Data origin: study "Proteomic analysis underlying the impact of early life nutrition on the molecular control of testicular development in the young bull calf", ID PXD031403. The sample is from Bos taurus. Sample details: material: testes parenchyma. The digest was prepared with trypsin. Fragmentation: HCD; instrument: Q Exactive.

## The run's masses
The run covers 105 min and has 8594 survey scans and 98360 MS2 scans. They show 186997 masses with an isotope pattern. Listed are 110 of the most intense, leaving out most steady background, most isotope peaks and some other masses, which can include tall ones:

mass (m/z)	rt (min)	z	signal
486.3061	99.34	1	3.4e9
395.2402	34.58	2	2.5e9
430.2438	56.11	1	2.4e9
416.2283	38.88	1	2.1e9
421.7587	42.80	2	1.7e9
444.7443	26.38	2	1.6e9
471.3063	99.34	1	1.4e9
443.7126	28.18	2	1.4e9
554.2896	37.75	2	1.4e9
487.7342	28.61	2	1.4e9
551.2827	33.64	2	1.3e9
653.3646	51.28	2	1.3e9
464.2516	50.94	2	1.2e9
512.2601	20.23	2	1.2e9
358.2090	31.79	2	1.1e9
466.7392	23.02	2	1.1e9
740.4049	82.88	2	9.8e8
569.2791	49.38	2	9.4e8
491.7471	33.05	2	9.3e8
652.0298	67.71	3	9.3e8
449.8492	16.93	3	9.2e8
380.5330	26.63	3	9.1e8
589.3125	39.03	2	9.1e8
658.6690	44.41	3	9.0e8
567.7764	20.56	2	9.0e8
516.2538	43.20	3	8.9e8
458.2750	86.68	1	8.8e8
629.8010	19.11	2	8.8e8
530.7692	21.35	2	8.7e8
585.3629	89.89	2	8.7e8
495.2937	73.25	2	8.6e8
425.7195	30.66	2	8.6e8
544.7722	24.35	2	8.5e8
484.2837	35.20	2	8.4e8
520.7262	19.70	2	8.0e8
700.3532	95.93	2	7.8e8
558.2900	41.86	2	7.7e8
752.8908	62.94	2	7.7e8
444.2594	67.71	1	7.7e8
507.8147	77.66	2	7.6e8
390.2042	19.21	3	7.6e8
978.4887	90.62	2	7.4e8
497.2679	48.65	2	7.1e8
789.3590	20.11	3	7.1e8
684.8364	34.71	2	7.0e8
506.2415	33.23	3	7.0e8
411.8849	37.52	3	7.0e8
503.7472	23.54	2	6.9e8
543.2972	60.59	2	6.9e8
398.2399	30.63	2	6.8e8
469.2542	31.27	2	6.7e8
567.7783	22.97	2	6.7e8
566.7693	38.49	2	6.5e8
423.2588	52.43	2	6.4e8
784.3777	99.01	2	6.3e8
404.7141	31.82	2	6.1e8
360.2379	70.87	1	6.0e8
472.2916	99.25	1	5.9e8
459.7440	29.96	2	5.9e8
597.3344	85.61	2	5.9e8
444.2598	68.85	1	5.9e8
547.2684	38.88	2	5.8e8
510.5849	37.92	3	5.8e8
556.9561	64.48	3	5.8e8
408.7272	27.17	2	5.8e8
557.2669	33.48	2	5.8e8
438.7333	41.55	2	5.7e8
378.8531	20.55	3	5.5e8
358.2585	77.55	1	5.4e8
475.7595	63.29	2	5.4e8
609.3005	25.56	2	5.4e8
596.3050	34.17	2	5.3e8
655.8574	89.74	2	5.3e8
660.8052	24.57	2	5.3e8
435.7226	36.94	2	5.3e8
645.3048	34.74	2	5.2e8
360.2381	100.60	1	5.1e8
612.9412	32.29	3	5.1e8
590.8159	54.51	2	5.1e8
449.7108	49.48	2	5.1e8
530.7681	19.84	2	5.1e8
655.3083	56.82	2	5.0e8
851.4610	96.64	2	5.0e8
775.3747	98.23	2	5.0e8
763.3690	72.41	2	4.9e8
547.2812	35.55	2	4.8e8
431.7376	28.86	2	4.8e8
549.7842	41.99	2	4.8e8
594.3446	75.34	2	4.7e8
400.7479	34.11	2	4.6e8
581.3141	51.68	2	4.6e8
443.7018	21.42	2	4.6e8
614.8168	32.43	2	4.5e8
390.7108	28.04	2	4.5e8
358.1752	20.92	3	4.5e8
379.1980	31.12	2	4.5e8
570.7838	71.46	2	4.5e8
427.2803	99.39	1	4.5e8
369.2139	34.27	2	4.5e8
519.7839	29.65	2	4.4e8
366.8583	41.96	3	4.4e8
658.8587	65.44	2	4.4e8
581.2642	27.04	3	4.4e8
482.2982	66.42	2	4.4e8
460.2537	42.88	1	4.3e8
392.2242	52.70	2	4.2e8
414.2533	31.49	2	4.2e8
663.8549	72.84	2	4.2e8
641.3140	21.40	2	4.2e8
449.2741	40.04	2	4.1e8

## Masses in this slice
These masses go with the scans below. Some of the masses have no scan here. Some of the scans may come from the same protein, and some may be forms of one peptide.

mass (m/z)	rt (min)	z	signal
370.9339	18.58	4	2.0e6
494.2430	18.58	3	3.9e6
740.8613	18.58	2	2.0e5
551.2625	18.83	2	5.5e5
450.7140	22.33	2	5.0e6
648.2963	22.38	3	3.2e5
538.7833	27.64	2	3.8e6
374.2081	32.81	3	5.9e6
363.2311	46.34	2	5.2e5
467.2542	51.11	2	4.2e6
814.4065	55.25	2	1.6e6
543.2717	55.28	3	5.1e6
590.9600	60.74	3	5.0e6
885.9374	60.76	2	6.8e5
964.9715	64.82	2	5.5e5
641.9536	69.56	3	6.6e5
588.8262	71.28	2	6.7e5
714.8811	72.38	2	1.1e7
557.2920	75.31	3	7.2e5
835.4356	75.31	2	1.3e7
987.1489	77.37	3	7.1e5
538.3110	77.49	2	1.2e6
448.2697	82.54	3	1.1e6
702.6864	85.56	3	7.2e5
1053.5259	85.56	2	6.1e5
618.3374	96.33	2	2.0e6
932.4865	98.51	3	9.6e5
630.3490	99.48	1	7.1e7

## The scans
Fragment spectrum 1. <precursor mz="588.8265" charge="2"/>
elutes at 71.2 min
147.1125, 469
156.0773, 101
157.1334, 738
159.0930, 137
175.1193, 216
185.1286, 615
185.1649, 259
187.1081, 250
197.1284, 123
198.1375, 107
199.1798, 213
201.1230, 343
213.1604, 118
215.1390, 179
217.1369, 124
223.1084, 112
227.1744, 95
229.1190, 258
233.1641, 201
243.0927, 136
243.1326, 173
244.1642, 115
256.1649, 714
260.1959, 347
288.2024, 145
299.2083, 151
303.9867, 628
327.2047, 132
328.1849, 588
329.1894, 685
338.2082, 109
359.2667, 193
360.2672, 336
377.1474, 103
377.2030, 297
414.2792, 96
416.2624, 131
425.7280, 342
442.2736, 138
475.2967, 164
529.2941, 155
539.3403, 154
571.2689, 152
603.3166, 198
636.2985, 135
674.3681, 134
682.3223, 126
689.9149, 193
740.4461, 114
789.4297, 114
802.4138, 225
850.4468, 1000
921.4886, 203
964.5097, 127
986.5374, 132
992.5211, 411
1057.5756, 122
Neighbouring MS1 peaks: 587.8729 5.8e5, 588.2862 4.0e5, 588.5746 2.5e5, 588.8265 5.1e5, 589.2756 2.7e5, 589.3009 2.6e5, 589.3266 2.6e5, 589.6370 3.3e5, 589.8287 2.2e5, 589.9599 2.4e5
Matches:
- AIAAPSC[Carbamidomethyl]FVLK	99%
Ions assigned: 147.1125: y_1; 157.1334: a_2; 185.1286: b_2; 256.1649: b_3; 260.1959: y_2; 299.2083: a_4; 327.2047: b_4; 359.2667: y_3; 377.2030: y_6++; 425.7280: y_7++; 850.4468: y_7; 921.4886: y_8; 992.5211: y_9

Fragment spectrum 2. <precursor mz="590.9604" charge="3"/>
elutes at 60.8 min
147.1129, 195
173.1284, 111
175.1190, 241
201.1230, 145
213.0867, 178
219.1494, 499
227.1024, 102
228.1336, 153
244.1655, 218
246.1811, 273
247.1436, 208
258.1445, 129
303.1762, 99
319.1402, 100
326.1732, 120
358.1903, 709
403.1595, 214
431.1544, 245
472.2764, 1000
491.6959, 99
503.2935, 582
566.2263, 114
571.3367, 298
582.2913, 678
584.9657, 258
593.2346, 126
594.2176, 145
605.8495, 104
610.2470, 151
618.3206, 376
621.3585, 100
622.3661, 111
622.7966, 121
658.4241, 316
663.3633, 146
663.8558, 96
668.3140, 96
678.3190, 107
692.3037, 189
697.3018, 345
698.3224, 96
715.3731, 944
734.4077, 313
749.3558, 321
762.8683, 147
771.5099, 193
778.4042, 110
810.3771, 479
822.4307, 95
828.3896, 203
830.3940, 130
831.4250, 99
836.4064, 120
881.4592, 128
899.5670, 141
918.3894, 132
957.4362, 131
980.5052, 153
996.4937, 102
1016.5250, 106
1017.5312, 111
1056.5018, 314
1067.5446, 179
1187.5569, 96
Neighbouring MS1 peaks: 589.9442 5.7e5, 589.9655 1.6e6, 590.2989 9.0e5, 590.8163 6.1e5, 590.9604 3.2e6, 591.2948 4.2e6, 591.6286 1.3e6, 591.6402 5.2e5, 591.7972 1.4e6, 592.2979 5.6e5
Matches:
- VFLSHEDLDPDSIQR	99%
Ions assigned: 175.1190: y_1; 219.1494: a_2; 247.1436: b_2; 303.1762: y_2; 326.1732: internal LDP; 358.1903: y_6++; 503.2935: y_4; 618.3206: y_5; 715.3731: y_6; 762.8683: y_13++; 810.3771: b_7-H2O; 828.3896: b_7; 830.3940: y_7; 836.4064: y_14++; 1056.5018: b_9; 1187.5569: y_10

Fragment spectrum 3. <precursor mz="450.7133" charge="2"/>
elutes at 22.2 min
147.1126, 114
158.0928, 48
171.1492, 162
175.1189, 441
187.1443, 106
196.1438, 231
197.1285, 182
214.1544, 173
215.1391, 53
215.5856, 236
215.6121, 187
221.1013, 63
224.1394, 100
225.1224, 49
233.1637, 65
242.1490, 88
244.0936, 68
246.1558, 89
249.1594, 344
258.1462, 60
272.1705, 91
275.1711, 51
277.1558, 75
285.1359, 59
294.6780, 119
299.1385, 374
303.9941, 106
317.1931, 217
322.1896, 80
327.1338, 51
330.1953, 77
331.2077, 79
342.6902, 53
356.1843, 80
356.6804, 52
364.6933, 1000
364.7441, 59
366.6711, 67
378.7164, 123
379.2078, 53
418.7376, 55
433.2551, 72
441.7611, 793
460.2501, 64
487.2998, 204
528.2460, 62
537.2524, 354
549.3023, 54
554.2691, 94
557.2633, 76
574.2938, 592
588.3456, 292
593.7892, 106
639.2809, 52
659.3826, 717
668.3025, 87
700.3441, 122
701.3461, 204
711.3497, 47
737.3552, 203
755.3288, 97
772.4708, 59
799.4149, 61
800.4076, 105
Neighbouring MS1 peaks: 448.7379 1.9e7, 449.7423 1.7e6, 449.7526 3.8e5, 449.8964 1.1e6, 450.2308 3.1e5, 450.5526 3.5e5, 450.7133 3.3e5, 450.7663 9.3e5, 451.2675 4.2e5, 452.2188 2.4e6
Matches:
- YYNEVGR	99%
Ions assigned: 158.0928: y_1-NH3; 175.1189: y_1; 299.1385: a_2; 327.1338: b_2; 331.2077: y_3; 460.2501: y_4; 557.2633: y_5-NH3; 574.2938: y_5; 737.3552: y_6

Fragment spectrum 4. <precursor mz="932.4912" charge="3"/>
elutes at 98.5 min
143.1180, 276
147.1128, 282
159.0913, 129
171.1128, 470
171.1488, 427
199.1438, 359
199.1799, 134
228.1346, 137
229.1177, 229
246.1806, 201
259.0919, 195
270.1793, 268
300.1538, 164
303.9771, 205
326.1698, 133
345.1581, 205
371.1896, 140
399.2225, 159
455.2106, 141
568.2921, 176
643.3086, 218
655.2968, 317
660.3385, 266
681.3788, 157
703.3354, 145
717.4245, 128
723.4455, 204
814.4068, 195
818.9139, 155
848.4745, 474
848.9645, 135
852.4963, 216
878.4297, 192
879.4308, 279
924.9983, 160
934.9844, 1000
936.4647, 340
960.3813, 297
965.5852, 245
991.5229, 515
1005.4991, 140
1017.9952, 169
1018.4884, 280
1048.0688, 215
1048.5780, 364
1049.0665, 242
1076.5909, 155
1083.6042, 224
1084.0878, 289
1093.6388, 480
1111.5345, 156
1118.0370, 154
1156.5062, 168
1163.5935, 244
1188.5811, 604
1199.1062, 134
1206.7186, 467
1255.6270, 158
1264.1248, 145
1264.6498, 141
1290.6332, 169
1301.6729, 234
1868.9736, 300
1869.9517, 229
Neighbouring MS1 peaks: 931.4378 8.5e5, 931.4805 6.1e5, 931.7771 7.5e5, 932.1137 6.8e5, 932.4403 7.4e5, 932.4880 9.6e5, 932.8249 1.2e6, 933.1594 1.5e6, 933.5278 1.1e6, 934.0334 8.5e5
Matches:
- AVVEAC[Carbamidomethyl]ALLPDLEILPSGDRTEIGEK	90%
Ions assigned: 143.1180: a_2; 147.1128: y_1; 171.1128: b_2; 270.1793: b_3; 300.1538: internal VEA; 326.1698: internal LPD; 345.1581: internal C[Carbamidomethyl]AL; 399.2225: b_4; 455.2106: internal PDLE; 681.3788: internal PDLEIL; 814.4068: b_8; 934.9844: y_17++; 991.5229: y_18++; 1048.0688: y_19++; 1048.5780: y_19++ M+1; 1083.6042: y_20++; 1163.5935: y_21++; 1188.5811: y_11; 1199.1062: y_22++; 1301.6729: y_12; 1868.9736: y_17

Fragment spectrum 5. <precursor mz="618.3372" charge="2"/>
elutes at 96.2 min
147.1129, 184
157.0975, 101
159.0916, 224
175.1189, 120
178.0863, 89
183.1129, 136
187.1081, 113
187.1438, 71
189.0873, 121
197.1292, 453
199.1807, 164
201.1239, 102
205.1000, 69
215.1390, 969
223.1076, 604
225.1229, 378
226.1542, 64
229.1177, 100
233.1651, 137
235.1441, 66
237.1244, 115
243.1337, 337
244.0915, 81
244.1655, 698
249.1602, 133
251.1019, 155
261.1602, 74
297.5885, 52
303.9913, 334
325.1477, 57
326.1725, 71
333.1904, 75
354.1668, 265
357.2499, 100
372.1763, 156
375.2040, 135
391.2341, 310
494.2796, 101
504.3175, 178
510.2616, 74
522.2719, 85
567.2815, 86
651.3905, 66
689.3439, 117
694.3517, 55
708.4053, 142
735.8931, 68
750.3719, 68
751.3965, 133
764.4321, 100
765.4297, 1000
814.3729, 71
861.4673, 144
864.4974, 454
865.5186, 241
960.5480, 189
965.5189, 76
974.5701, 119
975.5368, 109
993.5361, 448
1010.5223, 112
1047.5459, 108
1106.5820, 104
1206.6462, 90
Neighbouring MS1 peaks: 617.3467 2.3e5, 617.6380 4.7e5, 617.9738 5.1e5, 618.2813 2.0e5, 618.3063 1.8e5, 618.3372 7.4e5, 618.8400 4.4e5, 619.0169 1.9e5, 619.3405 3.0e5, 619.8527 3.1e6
Matches:
- EIEVGGFLFPK	99%
Ions assigned: 147.1129: y_1; 157.0975: internal VG; 201.1239: internal EV-CO; 215.1390: a_2; 225.1229: b_2-H2O; 226.1542: y_2-H2O; 229.1177: internal EV; 233.1651: internal FL-CO; 243.1337: b_2; 244.1655: y_2; 261.1602: internal FL; 354.1668: b_3-H2O; 372.1763: b_3; 375.2040: internal GGFL; 391.2341: y_3; 504.3175: y_4; 567.2815: b_6-H2O; 651.3905: y_5; 708.4053: y_6; 765.4297: y_7; 864.4974: y_8; 975.5368: y_9-H2O; 993.5361: y_9

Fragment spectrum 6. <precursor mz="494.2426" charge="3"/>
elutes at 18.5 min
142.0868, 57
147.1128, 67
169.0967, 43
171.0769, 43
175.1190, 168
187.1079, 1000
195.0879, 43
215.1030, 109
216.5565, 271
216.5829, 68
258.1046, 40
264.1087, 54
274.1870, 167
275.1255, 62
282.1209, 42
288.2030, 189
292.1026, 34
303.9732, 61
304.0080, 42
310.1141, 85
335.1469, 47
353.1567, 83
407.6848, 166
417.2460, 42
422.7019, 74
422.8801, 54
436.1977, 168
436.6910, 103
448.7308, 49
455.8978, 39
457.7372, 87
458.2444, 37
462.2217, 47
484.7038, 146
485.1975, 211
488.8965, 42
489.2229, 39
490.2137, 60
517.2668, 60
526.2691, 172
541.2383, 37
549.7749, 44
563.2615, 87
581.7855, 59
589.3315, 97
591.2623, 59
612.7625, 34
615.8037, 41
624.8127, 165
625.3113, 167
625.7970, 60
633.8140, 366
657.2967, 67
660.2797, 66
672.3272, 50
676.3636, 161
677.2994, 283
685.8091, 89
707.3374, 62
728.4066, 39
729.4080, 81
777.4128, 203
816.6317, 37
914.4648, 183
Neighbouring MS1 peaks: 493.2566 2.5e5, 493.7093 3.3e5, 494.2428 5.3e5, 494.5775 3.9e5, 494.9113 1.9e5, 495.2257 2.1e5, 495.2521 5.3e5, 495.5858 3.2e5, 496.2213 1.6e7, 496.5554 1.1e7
Matches:
- DVSQHHTSTAELR	99%
Ions assigned: 175.1190: y_1; 187.1079: a_2; 215.1030: b_2; 275.1255: b_5-H2O++; 288.2030: y_2; 335.1469: internal SQH-H2O; 353.1567: internal SQH; 417.2460: y_3; 422.8801: y_11+++; 448.7308: y_8-H2O++; 455.8978: y_12+++; 457.7372: y_8++; 490.2137: internal SQHH; 517.2668: y_9-H2O++; 526.2691: y_9++; 581.7855: y_10-NH3++; 589.3315: y_5; 624.8127: y_11-H2O++; 625.3113: y_11-H2O++ M+1; 633.8140: y_11++; 676.3636: y_6; 777.4128: y_7; 914.4648: y_8

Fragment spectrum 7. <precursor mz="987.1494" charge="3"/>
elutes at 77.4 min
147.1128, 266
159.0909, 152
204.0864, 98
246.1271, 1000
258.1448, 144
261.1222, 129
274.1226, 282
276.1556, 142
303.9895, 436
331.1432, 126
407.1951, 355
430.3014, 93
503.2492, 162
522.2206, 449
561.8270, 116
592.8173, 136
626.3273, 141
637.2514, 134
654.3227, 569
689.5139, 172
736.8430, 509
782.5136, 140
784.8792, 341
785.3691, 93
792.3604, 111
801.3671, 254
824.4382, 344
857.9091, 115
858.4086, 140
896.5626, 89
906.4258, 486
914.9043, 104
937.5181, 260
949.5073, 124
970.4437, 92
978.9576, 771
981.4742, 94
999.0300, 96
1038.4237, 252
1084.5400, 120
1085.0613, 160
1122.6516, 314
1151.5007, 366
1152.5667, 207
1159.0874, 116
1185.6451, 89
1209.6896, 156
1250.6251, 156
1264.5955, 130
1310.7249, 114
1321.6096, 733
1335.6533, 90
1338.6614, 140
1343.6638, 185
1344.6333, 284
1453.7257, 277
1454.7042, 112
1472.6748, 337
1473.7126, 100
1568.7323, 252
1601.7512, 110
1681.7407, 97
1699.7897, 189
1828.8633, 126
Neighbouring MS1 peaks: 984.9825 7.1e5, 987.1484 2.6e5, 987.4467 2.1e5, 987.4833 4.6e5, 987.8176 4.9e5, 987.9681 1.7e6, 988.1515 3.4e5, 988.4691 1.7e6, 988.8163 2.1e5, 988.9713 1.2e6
Matches:
- C[Carbamidomethyl]IGEGQFGDVHQGTYTSPENPALAVAIK	90%
Ions assigned: 147.1128: y_1; 246.1271: a_2; 274.1226: b_2; 331.1432: b_3; 430.3014: y_4; 561.8270: y_11++; 782.5136: y_8; 896.5626: y_9; 981.4742: precursor-NH3+++; 1084.5400: y_21++; 1122.6516: y_11; 1209.6896: y_12; 1250.6251: y_24++; 1310.7249: y_13; 1343.6638: y_26++

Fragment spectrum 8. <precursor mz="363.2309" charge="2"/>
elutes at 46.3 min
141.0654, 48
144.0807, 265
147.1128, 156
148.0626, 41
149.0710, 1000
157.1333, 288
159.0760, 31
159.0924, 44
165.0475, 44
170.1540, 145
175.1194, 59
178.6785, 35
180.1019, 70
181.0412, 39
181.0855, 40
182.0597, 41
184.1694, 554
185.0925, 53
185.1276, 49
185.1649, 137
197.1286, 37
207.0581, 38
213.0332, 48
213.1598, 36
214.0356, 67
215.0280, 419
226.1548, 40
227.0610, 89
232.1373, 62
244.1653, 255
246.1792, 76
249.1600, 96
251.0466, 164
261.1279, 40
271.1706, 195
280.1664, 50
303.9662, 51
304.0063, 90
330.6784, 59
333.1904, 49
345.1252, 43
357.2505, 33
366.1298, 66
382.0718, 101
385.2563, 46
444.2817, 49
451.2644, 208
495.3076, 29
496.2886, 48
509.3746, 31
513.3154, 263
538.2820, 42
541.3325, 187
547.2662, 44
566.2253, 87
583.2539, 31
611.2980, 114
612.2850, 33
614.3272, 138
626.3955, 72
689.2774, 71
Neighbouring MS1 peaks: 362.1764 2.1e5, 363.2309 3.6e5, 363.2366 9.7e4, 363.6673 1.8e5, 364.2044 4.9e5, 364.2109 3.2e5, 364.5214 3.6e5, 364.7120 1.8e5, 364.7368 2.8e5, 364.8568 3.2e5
Matches:
- ALPSIPK	98%
Ions assigned: 147.1128: y_1; 157.1333: a_2; 185.1276: b_2; 226.1548: y_2-H2O; 244.1653: y_2; 271.1706: y_5++; 357.2505: y_3; 444.2817: y_4; 541.3325: y_5

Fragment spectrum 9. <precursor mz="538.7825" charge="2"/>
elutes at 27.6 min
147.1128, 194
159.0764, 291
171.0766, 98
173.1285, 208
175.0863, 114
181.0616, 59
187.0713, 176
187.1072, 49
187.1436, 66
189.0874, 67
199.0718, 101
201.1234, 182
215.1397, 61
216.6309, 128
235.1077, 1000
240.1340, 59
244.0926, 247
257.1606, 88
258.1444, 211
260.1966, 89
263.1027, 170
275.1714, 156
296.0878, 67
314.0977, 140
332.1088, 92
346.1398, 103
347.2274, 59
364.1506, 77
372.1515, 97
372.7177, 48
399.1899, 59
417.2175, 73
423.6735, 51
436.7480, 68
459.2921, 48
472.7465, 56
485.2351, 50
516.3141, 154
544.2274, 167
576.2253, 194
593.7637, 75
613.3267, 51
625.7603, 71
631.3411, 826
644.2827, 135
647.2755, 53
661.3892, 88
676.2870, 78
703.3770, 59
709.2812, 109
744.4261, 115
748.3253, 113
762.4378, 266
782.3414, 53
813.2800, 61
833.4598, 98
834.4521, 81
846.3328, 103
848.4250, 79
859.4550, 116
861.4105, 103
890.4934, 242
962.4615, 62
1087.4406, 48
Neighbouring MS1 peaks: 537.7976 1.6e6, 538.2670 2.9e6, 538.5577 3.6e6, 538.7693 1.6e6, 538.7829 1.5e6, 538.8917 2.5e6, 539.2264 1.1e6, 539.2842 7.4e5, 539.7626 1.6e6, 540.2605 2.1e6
Matches:
- DAGATNSITVK	99%
Ions assigned: 147.1128: y_1; 159.0764: a_2; 187.0713: b_2; 244.0926: b_3; 347.2274: y_3; 372.7177: y_7-H2O++; 436.7480: y_9-H2O++; 661.3892: y_6; 744.4261: y_7-H2O; 762.4378: y_7; 890.4934: y_9

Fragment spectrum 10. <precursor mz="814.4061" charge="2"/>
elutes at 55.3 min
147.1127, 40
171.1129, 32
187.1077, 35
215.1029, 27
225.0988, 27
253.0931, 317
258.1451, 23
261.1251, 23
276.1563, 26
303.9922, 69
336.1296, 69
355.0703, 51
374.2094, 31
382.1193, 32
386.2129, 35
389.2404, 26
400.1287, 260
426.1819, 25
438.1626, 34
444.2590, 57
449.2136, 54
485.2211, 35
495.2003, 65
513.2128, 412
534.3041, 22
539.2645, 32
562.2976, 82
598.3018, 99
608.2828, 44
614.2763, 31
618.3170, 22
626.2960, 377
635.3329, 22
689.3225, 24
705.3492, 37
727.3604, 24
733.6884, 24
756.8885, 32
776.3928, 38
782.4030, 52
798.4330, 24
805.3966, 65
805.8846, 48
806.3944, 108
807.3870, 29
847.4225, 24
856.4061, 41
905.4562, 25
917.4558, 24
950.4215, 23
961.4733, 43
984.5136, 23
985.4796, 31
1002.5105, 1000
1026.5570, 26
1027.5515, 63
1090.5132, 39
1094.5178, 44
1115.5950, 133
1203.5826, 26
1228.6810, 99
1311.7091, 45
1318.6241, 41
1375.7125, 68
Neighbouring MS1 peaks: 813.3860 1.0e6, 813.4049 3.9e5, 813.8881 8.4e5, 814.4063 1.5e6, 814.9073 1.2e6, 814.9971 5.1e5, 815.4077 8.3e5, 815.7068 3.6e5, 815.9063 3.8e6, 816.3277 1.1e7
Matches:
- DHM[Oxidation]LIPVSNSELEK	99%
Ions assigned: 147.1127: y_1; 187.1077: internal VS; 225.0988: a_2; 253.0931: b_2; 258.1451: y_2-H2O; 261.1251: internal M[Oxidation]L; 276.1563: y_2; 336.1296: b_3-CH4SO; 374.2094: internal M[Oxidation]LI; 382.1193: b_3-H2O; 389.2404: y_3; 400.1287: b_3; 449.2136: b_4-CH4SO; 485.2211: a_4; 495.2003: b_4-H2O; 513.2128: b_4; 562.2976: b_5-CH4SO; 598.3018: a_5; 608.2828: b_5-H2O; 614.2763: internal PVSNSE; 626.2960: b_5; 756.8885: y_13++; 782.4030: precursor-CH4SO++; 805.3966: precursor-H2O++; 805.8846: precursor-NH3++; 806.3944: y_7; 905.4562: y_8; 985.4796: y_9-NH3; 1002.5105: y_9; 1115.5950: y_10; 1228.6810: y_11; 1311.7091: y_12-CH4SO; 1375.7125: y_12

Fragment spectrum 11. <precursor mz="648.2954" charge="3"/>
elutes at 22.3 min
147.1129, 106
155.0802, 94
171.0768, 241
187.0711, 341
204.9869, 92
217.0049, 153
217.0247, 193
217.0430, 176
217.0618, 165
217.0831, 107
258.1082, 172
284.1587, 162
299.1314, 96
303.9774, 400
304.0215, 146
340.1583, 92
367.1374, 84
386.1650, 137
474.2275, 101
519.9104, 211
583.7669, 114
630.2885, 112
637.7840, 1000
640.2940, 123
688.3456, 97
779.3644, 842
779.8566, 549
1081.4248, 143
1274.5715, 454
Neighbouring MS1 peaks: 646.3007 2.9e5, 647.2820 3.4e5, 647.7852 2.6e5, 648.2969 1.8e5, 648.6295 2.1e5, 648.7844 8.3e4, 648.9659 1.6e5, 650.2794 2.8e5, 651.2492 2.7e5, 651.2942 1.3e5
Matches: not identified

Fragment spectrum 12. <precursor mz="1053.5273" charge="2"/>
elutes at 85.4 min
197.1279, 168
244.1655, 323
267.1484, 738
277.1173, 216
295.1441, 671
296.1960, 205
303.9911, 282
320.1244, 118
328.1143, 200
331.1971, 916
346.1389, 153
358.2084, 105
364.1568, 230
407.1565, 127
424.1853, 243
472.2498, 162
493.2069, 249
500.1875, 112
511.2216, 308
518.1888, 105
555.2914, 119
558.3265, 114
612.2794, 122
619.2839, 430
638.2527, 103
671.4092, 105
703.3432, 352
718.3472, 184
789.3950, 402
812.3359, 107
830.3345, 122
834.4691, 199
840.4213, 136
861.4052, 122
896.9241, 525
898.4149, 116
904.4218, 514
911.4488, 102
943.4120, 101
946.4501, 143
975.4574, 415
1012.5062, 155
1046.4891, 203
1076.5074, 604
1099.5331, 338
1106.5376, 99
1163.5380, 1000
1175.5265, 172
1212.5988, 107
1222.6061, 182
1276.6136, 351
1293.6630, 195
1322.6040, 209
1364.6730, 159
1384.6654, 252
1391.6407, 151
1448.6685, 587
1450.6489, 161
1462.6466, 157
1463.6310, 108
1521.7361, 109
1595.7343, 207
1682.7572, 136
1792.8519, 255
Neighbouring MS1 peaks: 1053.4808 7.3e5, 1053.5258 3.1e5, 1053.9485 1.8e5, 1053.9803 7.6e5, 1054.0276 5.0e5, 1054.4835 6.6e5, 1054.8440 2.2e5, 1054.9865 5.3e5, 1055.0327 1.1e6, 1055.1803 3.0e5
Matches:
- LTVPDDTAAN[Deamidated]C[Carbamidomethyl]IYLNIPSK	95%
Ions assigned: 197.1279: b_2-H2O; 296.1960: b_3-H2O; 328.1143: internal PDD; 331.1971: y_3; 558.3265: y_5; 671.4092: y_6; 834.4691: y_7; 896.9241: y_16++; 946.4501: y_17++; 1222.6061: y_10; 1276.6136: y_11-NH3; 1293.6630: y_11; 1364.6730: y_12; 1792.8519: y_16

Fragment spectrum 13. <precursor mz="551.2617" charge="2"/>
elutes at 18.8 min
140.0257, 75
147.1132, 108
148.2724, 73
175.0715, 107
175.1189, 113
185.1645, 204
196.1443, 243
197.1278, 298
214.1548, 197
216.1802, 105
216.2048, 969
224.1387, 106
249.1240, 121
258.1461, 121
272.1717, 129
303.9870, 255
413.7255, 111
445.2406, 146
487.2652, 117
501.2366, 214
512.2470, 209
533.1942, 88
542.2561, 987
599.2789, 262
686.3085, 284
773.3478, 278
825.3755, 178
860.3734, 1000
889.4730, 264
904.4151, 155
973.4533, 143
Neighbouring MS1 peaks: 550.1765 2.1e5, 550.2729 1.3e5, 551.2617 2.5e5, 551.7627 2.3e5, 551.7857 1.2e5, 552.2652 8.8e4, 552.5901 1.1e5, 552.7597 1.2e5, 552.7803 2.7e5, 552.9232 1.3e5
Matches:
- QLSSSSSYSR	99%
Ions assigned: 175.0715: internal SS; 175.1189: y_1; 214.1548: a_2; 224.1387: b_2-H2O; 512.2470: y_4; 542.2561: precursor-H2O++; 599.2789: y_5; 686.3085: y_6; 773.3478: y_7; 860.3734: y_8; 973.4533: y_9

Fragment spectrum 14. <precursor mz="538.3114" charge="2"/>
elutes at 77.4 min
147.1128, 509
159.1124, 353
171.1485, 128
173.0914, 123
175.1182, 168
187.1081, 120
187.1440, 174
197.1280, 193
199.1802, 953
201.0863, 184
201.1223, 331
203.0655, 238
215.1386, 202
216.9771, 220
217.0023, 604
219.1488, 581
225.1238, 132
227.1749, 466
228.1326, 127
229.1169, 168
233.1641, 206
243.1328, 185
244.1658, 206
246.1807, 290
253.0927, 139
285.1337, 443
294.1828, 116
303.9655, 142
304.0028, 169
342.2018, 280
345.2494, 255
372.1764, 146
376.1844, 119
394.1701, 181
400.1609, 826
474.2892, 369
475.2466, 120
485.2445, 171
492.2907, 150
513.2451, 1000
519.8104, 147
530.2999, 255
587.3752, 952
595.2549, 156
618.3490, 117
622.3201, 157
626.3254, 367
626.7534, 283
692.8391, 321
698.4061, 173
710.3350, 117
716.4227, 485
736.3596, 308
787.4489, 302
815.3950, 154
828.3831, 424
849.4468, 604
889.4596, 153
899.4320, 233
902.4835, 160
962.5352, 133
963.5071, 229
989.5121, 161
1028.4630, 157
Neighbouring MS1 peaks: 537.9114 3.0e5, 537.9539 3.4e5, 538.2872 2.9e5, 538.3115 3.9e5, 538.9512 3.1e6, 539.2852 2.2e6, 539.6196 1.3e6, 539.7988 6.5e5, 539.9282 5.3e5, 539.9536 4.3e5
Matches:
- LLINFVNDK	99%
Ions assigned: 147.1128: y_1; 199.1802: a_2; 227.1749: b_2; 376.1844: y_3; 475.2466: y_4; 622.3201: y_5; 736.3596: y_6; 849.4468: y_7; 962.5352: y_8
Apparently also in the isolation window: FHDIISDAEIEVVK [z=3] - 246.1807: y_2; 285.1337: b_2; 345.2494: y_3; 400.1609: b_3; 474.2892: y_4; 513.2451: b_4; 587.3752: y_5; 626.3254: b_5; 716.4227: y_6; 828.3831: b_7; 899.4320: b_8; 902.4835: y_8; 989.5121: y_9; 1028.4630: b_9

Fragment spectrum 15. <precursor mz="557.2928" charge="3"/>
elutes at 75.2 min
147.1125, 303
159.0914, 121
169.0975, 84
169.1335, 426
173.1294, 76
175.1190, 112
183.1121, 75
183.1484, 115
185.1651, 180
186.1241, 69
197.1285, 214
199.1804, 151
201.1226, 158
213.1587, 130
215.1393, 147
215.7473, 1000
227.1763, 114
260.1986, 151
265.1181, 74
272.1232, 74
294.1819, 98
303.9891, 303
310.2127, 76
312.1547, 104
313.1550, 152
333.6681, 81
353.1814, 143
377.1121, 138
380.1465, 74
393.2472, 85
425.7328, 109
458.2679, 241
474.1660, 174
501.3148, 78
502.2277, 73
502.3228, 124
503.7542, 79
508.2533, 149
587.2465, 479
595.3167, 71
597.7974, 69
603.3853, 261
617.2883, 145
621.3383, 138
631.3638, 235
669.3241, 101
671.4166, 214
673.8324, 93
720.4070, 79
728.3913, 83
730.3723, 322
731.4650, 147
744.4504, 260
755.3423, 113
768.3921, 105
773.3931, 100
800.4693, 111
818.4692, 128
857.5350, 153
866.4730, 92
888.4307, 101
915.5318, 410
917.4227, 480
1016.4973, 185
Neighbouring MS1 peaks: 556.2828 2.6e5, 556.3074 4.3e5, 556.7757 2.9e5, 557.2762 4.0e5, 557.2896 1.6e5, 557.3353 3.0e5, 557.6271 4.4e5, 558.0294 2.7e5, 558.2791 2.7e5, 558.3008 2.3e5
Matches:
- M[Oxidation]NDPLPAPSQPIVFK	99%
Ions assigned: 147.1125: y_1; 197.1285: y_3++; 294.1819: y_2; 310.2127: internal PIV; 353.1814: internal PAPS; 377.1121: b_3; 393.2472: y_3; 458.2679: y_8++; 474.1660: b_4; 587.2465: b_5; 603.3853: y_5; 755.3423: b_7; 800.4693: y_7-H2O; 818.4692: y_7; 915.5318: y_8

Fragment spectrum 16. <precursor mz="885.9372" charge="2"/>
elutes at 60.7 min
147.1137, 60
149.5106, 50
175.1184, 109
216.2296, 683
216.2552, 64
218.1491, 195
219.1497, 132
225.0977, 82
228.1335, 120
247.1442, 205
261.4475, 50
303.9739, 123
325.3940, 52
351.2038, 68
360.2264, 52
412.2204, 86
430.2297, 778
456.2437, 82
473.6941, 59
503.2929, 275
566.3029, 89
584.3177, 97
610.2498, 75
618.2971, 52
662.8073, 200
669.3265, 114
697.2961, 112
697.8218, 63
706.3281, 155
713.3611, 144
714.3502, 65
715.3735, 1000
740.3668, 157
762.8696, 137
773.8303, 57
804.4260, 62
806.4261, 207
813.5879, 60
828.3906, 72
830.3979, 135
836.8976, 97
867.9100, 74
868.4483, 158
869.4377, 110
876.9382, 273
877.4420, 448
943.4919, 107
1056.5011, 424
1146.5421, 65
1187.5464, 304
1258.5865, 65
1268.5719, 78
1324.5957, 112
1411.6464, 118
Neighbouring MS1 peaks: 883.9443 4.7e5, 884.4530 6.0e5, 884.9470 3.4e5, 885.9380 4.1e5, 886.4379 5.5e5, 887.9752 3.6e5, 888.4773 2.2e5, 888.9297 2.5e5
The same neutral mass as scan 2, in a different charge state and at about the same time. Shared peaks include scan 2's b_7, b_9, y_1, y_4, y_6, y_7, y_10 and y_13++.
Matches:
- VFLSHEDLDPDSIQR	99%
Ions assigned: 175.1184: y_1; 219.1497: a_2; 225.0977: internal SH; 247.1442: b_2; 360.2264: b_3; 503.2929: y_4; 566.3029: b_5-H2O; 584.3177: b_5; 662.8073: y_11++; 697.8218: y_12-NH3++; 706.3281: y_12++; 713.3611: b_6; 715.3735: y_6; 762.8696: y_13++; 828.3906: b_7; 830.3979: y_7; 876.9382: precursor-H2O++; 877.4420: precursor-H2O++ M+1; 943.4919: y_8; 1056.5011: b_9; 1187.5464: y_10; 1268.5719: b_11; 1324.5957: y_11; 1411.6464: y_12

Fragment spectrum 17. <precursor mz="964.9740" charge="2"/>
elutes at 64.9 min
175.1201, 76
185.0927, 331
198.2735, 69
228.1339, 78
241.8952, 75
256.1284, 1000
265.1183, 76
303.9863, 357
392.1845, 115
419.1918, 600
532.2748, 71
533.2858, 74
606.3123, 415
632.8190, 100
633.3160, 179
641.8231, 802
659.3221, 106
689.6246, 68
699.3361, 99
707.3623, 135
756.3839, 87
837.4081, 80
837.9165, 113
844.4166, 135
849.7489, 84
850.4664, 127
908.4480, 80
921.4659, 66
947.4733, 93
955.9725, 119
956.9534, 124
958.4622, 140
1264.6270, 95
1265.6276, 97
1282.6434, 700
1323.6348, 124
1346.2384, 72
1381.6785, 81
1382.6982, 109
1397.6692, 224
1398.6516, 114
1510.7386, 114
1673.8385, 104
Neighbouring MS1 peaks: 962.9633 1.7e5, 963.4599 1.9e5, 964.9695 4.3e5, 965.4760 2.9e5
Matches:
- [Acetyl]-AAAYLDPNLNHTPSSSTK	99%
Ions assigned: 185.0927: b_2; 228.1339: a_3; 256.1284: b_3; 392.1845: internal YLD; 419.1918: b_4; 532.2748: b_5; 606.3123: y_6; 632.8190: y_12-H2O++; 633.3160: y_12-NH3++; 641.8231: y_12++; 699.3361: y_13++; 707.3623: y_7; 837.4081: y_15++; 837.9165: y_15++ M+1; 844.4166: y_8; 908.4480: y_17++; 955.9725: precursor-H2O++; 958.4622: y_9; 1264.6270: y_12-H2O; 1265.6276: y_12-NH3; 1282.6434: y_12; 1323.6348: b_12; 1397.6692: y_13; 1510.7386: y_14; 1673.8385: y_15

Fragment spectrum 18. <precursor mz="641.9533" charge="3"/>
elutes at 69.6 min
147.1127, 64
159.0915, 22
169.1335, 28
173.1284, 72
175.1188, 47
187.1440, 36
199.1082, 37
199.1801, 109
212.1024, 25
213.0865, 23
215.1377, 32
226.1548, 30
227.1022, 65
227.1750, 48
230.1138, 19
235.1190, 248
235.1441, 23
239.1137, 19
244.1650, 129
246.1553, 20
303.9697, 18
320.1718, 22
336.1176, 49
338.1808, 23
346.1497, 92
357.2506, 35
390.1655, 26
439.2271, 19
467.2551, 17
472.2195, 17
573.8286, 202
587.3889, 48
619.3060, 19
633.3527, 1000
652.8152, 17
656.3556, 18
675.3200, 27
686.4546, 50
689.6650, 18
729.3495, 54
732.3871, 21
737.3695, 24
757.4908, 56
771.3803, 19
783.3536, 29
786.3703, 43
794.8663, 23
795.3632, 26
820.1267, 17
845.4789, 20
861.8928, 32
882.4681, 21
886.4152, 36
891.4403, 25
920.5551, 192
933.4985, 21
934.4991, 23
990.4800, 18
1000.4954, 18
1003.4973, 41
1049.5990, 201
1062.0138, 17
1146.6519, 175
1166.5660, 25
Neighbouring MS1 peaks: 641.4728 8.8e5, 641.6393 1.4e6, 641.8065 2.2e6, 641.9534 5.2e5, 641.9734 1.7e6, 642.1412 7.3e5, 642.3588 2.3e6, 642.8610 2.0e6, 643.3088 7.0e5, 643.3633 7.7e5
Matches:
- DGYMPGHYSLQNWEAR	90%
Ions assigned: 159.0915: imm. W; 175.1188: y_1; 246.1553: y_2; 336.1176: b_3; 675.3200: y_5; 729.3495: y_12++; 794.8663: y_13++; 795.3632: y_13++ M+1; 1003.4973: y_8; 1166.5660: y_9
Apparently also in the isolation window: HPEYAVSVLLR [z=2] - 235.1190: b_2; 587.3889: y_5; 686.4546: y_6; 757.4908: y_7; 920.5551: y_8; 1049.5990: y_9; 1146.6519: y_10

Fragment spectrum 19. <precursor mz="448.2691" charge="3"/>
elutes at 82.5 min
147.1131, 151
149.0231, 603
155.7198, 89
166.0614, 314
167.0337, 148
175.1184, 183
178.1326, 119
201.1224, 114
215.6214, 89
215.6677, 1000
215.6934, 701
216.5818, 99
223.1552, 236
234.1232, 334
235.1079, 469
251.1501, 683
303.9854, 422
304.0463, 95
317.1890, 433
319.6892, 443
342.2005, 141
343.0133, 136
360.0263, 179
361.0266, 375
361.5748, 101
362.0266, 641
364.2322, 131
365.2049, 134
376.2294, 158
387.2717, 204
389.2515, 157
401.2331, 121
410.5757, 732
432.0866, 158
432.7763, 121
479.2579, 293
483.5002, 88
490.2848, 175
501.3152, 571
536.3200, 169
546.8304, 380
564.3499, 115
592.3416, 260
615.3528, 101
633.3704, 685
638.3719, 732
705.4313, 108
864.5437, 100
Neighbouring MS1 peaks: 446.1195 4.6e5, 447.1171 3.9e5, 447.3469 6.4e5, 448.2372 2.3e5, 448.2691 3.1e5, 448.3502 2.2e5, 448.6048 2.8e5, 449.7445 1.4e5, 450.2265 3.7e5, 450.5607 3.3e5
Matches:
- LHLDLLHNVLR	99%
Ions assigned: 175.1184: y_1; 223.1552: a_2; 251.1501: b_2; 319.6892: y_5++; 342.2005: internal LDL; 364.2322: b_3; 376.2294: y_6++; 387.2717: y_3; 410.5757: y_10+++; 432.7763: y_7++; 479.2579: b_4; 490.2848: y_8++; 501.3152: y_4; 546.8304: y_9++; 564.3499: a_5; 592.3416: b_5; 615.3528: y_10++; 638.3719: y_5; 705.4313: b_6; 864.5437: y_7

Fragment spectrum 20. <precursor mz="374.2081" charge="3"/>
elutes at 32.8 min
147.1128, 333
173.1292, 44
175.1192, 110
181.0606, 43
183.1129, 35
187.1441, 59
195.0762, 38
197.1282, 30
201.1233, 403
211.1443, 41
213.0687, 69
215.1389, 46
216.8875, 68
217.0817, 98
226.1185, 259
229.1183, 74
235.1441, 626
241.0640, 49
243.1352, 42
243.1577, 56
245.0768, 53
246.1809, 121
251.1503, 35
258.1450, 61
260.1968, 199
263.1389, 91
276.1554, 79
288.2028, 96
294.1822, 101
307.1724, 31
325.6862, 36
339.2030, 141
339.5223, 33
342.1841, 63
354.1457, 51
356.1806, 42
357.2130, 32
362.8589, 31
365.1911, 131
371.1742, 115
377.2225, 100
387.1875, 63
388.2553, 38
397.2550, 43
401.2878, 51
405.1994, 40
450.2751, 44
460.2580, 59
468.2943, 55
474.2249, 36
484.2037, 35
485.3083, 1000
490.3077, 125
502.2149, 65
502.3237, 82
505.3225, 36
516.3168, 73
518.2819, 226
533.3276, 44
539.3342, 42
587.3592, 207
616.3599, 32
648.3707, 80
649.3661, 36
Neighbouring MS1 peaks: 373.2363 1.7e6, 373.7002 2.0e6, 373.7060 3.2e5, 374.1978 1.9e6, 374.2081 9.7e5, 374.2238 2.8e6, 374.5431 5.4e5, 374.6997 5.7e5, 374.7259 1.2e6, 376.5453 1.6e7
Matches:
- NPEIQAALHK	65%
Ions assigned: 147.1128: y_1; 195.0762: b_2-NH3; 325.6862: y_6-NH3++; 397.2550: y_3; 468.2943: y_4; 539.3342: y_5

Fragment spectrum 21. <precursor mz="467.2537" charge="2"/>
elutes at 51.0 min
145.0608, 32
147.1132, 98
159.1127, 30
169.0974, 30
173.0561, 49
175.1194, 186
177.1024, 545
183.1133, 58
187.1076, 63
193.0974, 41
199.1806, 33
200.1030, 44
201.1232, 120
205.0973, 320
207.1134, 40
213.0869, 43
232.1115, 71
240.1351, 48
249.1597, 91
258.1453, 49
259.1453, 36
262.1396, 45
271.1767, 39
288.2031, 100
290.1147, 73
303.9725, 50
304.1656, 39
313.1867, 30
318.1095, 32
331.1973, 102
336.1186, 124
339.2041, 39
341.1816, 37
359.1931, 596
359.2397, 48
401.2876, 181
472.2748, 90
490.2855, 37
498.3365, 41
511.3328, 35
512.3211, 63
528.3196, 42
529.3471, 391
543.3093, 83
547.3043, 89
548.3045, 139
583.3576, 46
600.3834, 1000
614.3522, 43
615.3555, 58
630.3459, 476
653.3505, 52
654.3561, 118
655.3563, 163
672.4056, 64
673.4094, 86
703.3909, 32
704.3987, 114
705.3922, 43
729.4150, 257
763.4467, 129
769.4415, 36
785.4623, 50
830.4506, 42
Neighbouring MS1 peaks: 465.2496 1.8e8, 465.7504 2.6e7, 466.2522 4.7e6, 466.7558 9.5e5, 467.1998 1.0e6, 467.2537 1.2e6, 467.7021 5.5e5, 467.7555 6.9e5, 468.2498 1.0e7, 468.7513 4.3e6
Matches:
- GFVSALPDK	99%
Ions assigned: 147.1132: y_1; 177.1024: a_2; 205.0973: b_2; 240.1351: internal VSA-H2O; 258.1453: internal VSA; 262.1396: y_2; 304.1656: b_3; 341.1816: y_3-H2O; 359.1931: y_3; 472.2748: y_4; 543.3093: y_5; 630.3459: y_6; 654.3561: b_7-H2O; 729.4150: y_7
Apparently also in the isolation window: DGYAQILR [z=2] - 173.0561: b_2; 175.1194: y_1; 288.2031: y_2; 336.1186: b_3; 401.2876: y_3; 529.3471: y_4; 600.3834: y_5; 763.4467: y_6

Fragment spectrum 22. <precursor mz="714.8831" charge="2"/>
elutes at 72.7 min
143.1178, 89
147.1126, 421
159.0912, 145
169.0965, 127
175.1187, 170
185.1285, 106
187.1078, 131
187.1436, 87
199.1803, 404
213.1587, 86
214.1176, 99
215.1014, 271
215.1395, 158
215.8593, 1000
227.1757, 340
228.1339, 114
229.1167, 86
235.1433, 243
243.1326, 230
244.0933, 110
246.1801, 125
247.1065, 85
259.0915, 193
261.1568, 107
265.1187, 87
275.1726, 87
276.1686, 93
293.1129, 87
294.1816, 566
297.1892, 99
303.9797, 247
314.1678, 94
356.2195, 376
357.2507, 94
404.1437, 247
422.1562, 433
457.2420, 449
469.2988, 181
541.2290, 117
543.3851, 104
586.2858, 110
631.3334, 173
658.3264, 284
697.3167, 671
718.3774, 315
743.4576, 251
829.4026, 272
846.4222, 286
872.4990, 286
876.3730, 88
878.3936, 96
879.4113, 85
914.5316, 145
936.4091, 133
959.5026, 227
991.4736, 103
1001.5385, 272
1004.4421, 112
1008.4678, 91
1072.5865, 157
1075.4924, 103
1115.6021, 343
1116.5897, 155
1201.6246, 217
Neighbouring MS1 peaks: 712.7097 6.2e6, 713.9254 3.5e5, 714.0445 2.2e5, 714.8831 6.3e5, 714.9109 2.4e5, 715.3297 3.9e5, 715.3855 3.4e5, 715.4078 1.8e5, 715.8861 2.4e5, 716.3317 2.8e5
Matches:
- VDVNEEAEALIVK	99%
Ions assigned: 147.1126: y_1; 187.1078: a_2; 215.1014: b_2; 246.1801: y_2; 314.1678: b_3; 543.3851: y_5; 743.4576: y_7; 872.4990: y_8; 1001.5385: y_9; 1115.6021: y_10

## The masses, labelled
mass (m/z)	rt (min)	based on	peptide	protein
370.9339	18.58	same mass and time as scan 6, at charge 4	DVSQHHTSTAELR	ABCC1
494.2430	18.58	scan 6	DVSQHHTSTAELR	ABCC1
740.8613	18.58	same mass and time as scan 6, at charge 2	DVSQHHTSTAELR	ABCC1
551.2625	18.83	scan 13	QLSSSSSYSR	ABCC1
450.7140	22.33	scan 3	YYNEVGR	FECH
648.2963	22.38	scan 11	unknown	-
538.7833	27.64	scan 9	DAGATNSITVK	ABCC1
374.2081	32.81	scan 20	NPEIQAALHK (uncertain)	CYP27A1, if the peptide is right
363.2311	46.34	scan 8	ALPSIPK	PTK2
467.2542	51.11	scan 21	GFVSALPDK	ABCC1
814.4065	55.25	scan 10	DHM[Oxidation]LIPVSNSELEK	DDAH1
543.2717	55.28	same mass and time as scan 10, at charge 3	DHM[Oxidation]LIPVSNSELEK	DDAH1
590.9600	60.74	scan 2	VFLSHEDLDPDSIQR	ABCC1
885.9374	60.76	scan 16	VFLSHEDLDPDSIQR	ABCC1
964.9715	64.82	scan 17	[Acetyl]-AAAYLDPNLNHTPSSSTK	PTK2
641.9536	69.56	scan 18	DGYMPGHYSLQNWEAR	GSS
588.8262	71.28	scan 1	AIAAPSC[Carbamidomethyl]FVLK	GSS
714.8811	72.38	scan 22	VDVNEEAEALIVK	ABCC1
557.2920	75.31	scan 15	M[Oxidation]NDPLPAPSQPIVFK	Protein HP-25 homolog 2 (Q2KIU3)
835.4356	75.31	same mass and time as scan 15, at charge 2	M[Oxidation]NDPLPAPSQPIVFK	Protein HP-25 homolog 2 (Q2KIU3)
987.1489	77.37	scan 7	C[Carbamidomethyl]IGEGQFGDVHQGTYTSPENPALAVAIK	PTK2
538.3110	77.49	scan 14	LLINFVNDK	ABCC1
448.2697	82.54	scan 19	LHLDLLHNVLR	ABCC1
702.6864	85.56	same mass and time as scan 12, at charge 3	LTVPDDTAAN[Deamidated]C[Carbamidomethyl]IYLNIPSK	DDAH1
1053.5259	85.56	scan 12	LTVPDDTAAN[Deamidated]C[Carbamidomethyl]IYLNIPSK	DDAH1
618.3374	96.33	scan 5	EIEVGGFLFPK	CYP27A1
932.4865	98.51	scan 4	AVVEAC[Carbamidomethyl]ALLPDLEILPSGDRTEIGEK	ABCC1
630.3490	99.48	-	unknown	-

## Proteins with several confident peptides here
- Scans 1 and 18: 2 peptides of Glutathione synthetase (GSS, Q5EAC2). These scans cover residues 268-283 and 354-364 of its 474 residues.
- Scans 2, 4, 6, 9, 13, 14, 16, 19, 21 and 22: 9 peptides of Multidrug resistance-associated protein 1 (ABCC1, Q8HXQ5). These scans cover residues 291-303, 348-356, 618-632, 637-647, 739-764, 913-935, 1047-1057 and 1409-1417 of its 1530 residues.
- Scans 7, 8 and 17: 3 peptides of Focal adhesion kinase 1 (PTK2, F1MS29). These scans cover residues 2-19, 369-375 and 468-495 of its 1096 residues.
- Scans 10 and 12: 2 peptides of N(G),N(G)-dimethylarginine dimethylaminohydrolase 1 (DDAH1, P56965). These scans cover residues 212-230 and 254-267 of its 285 residues.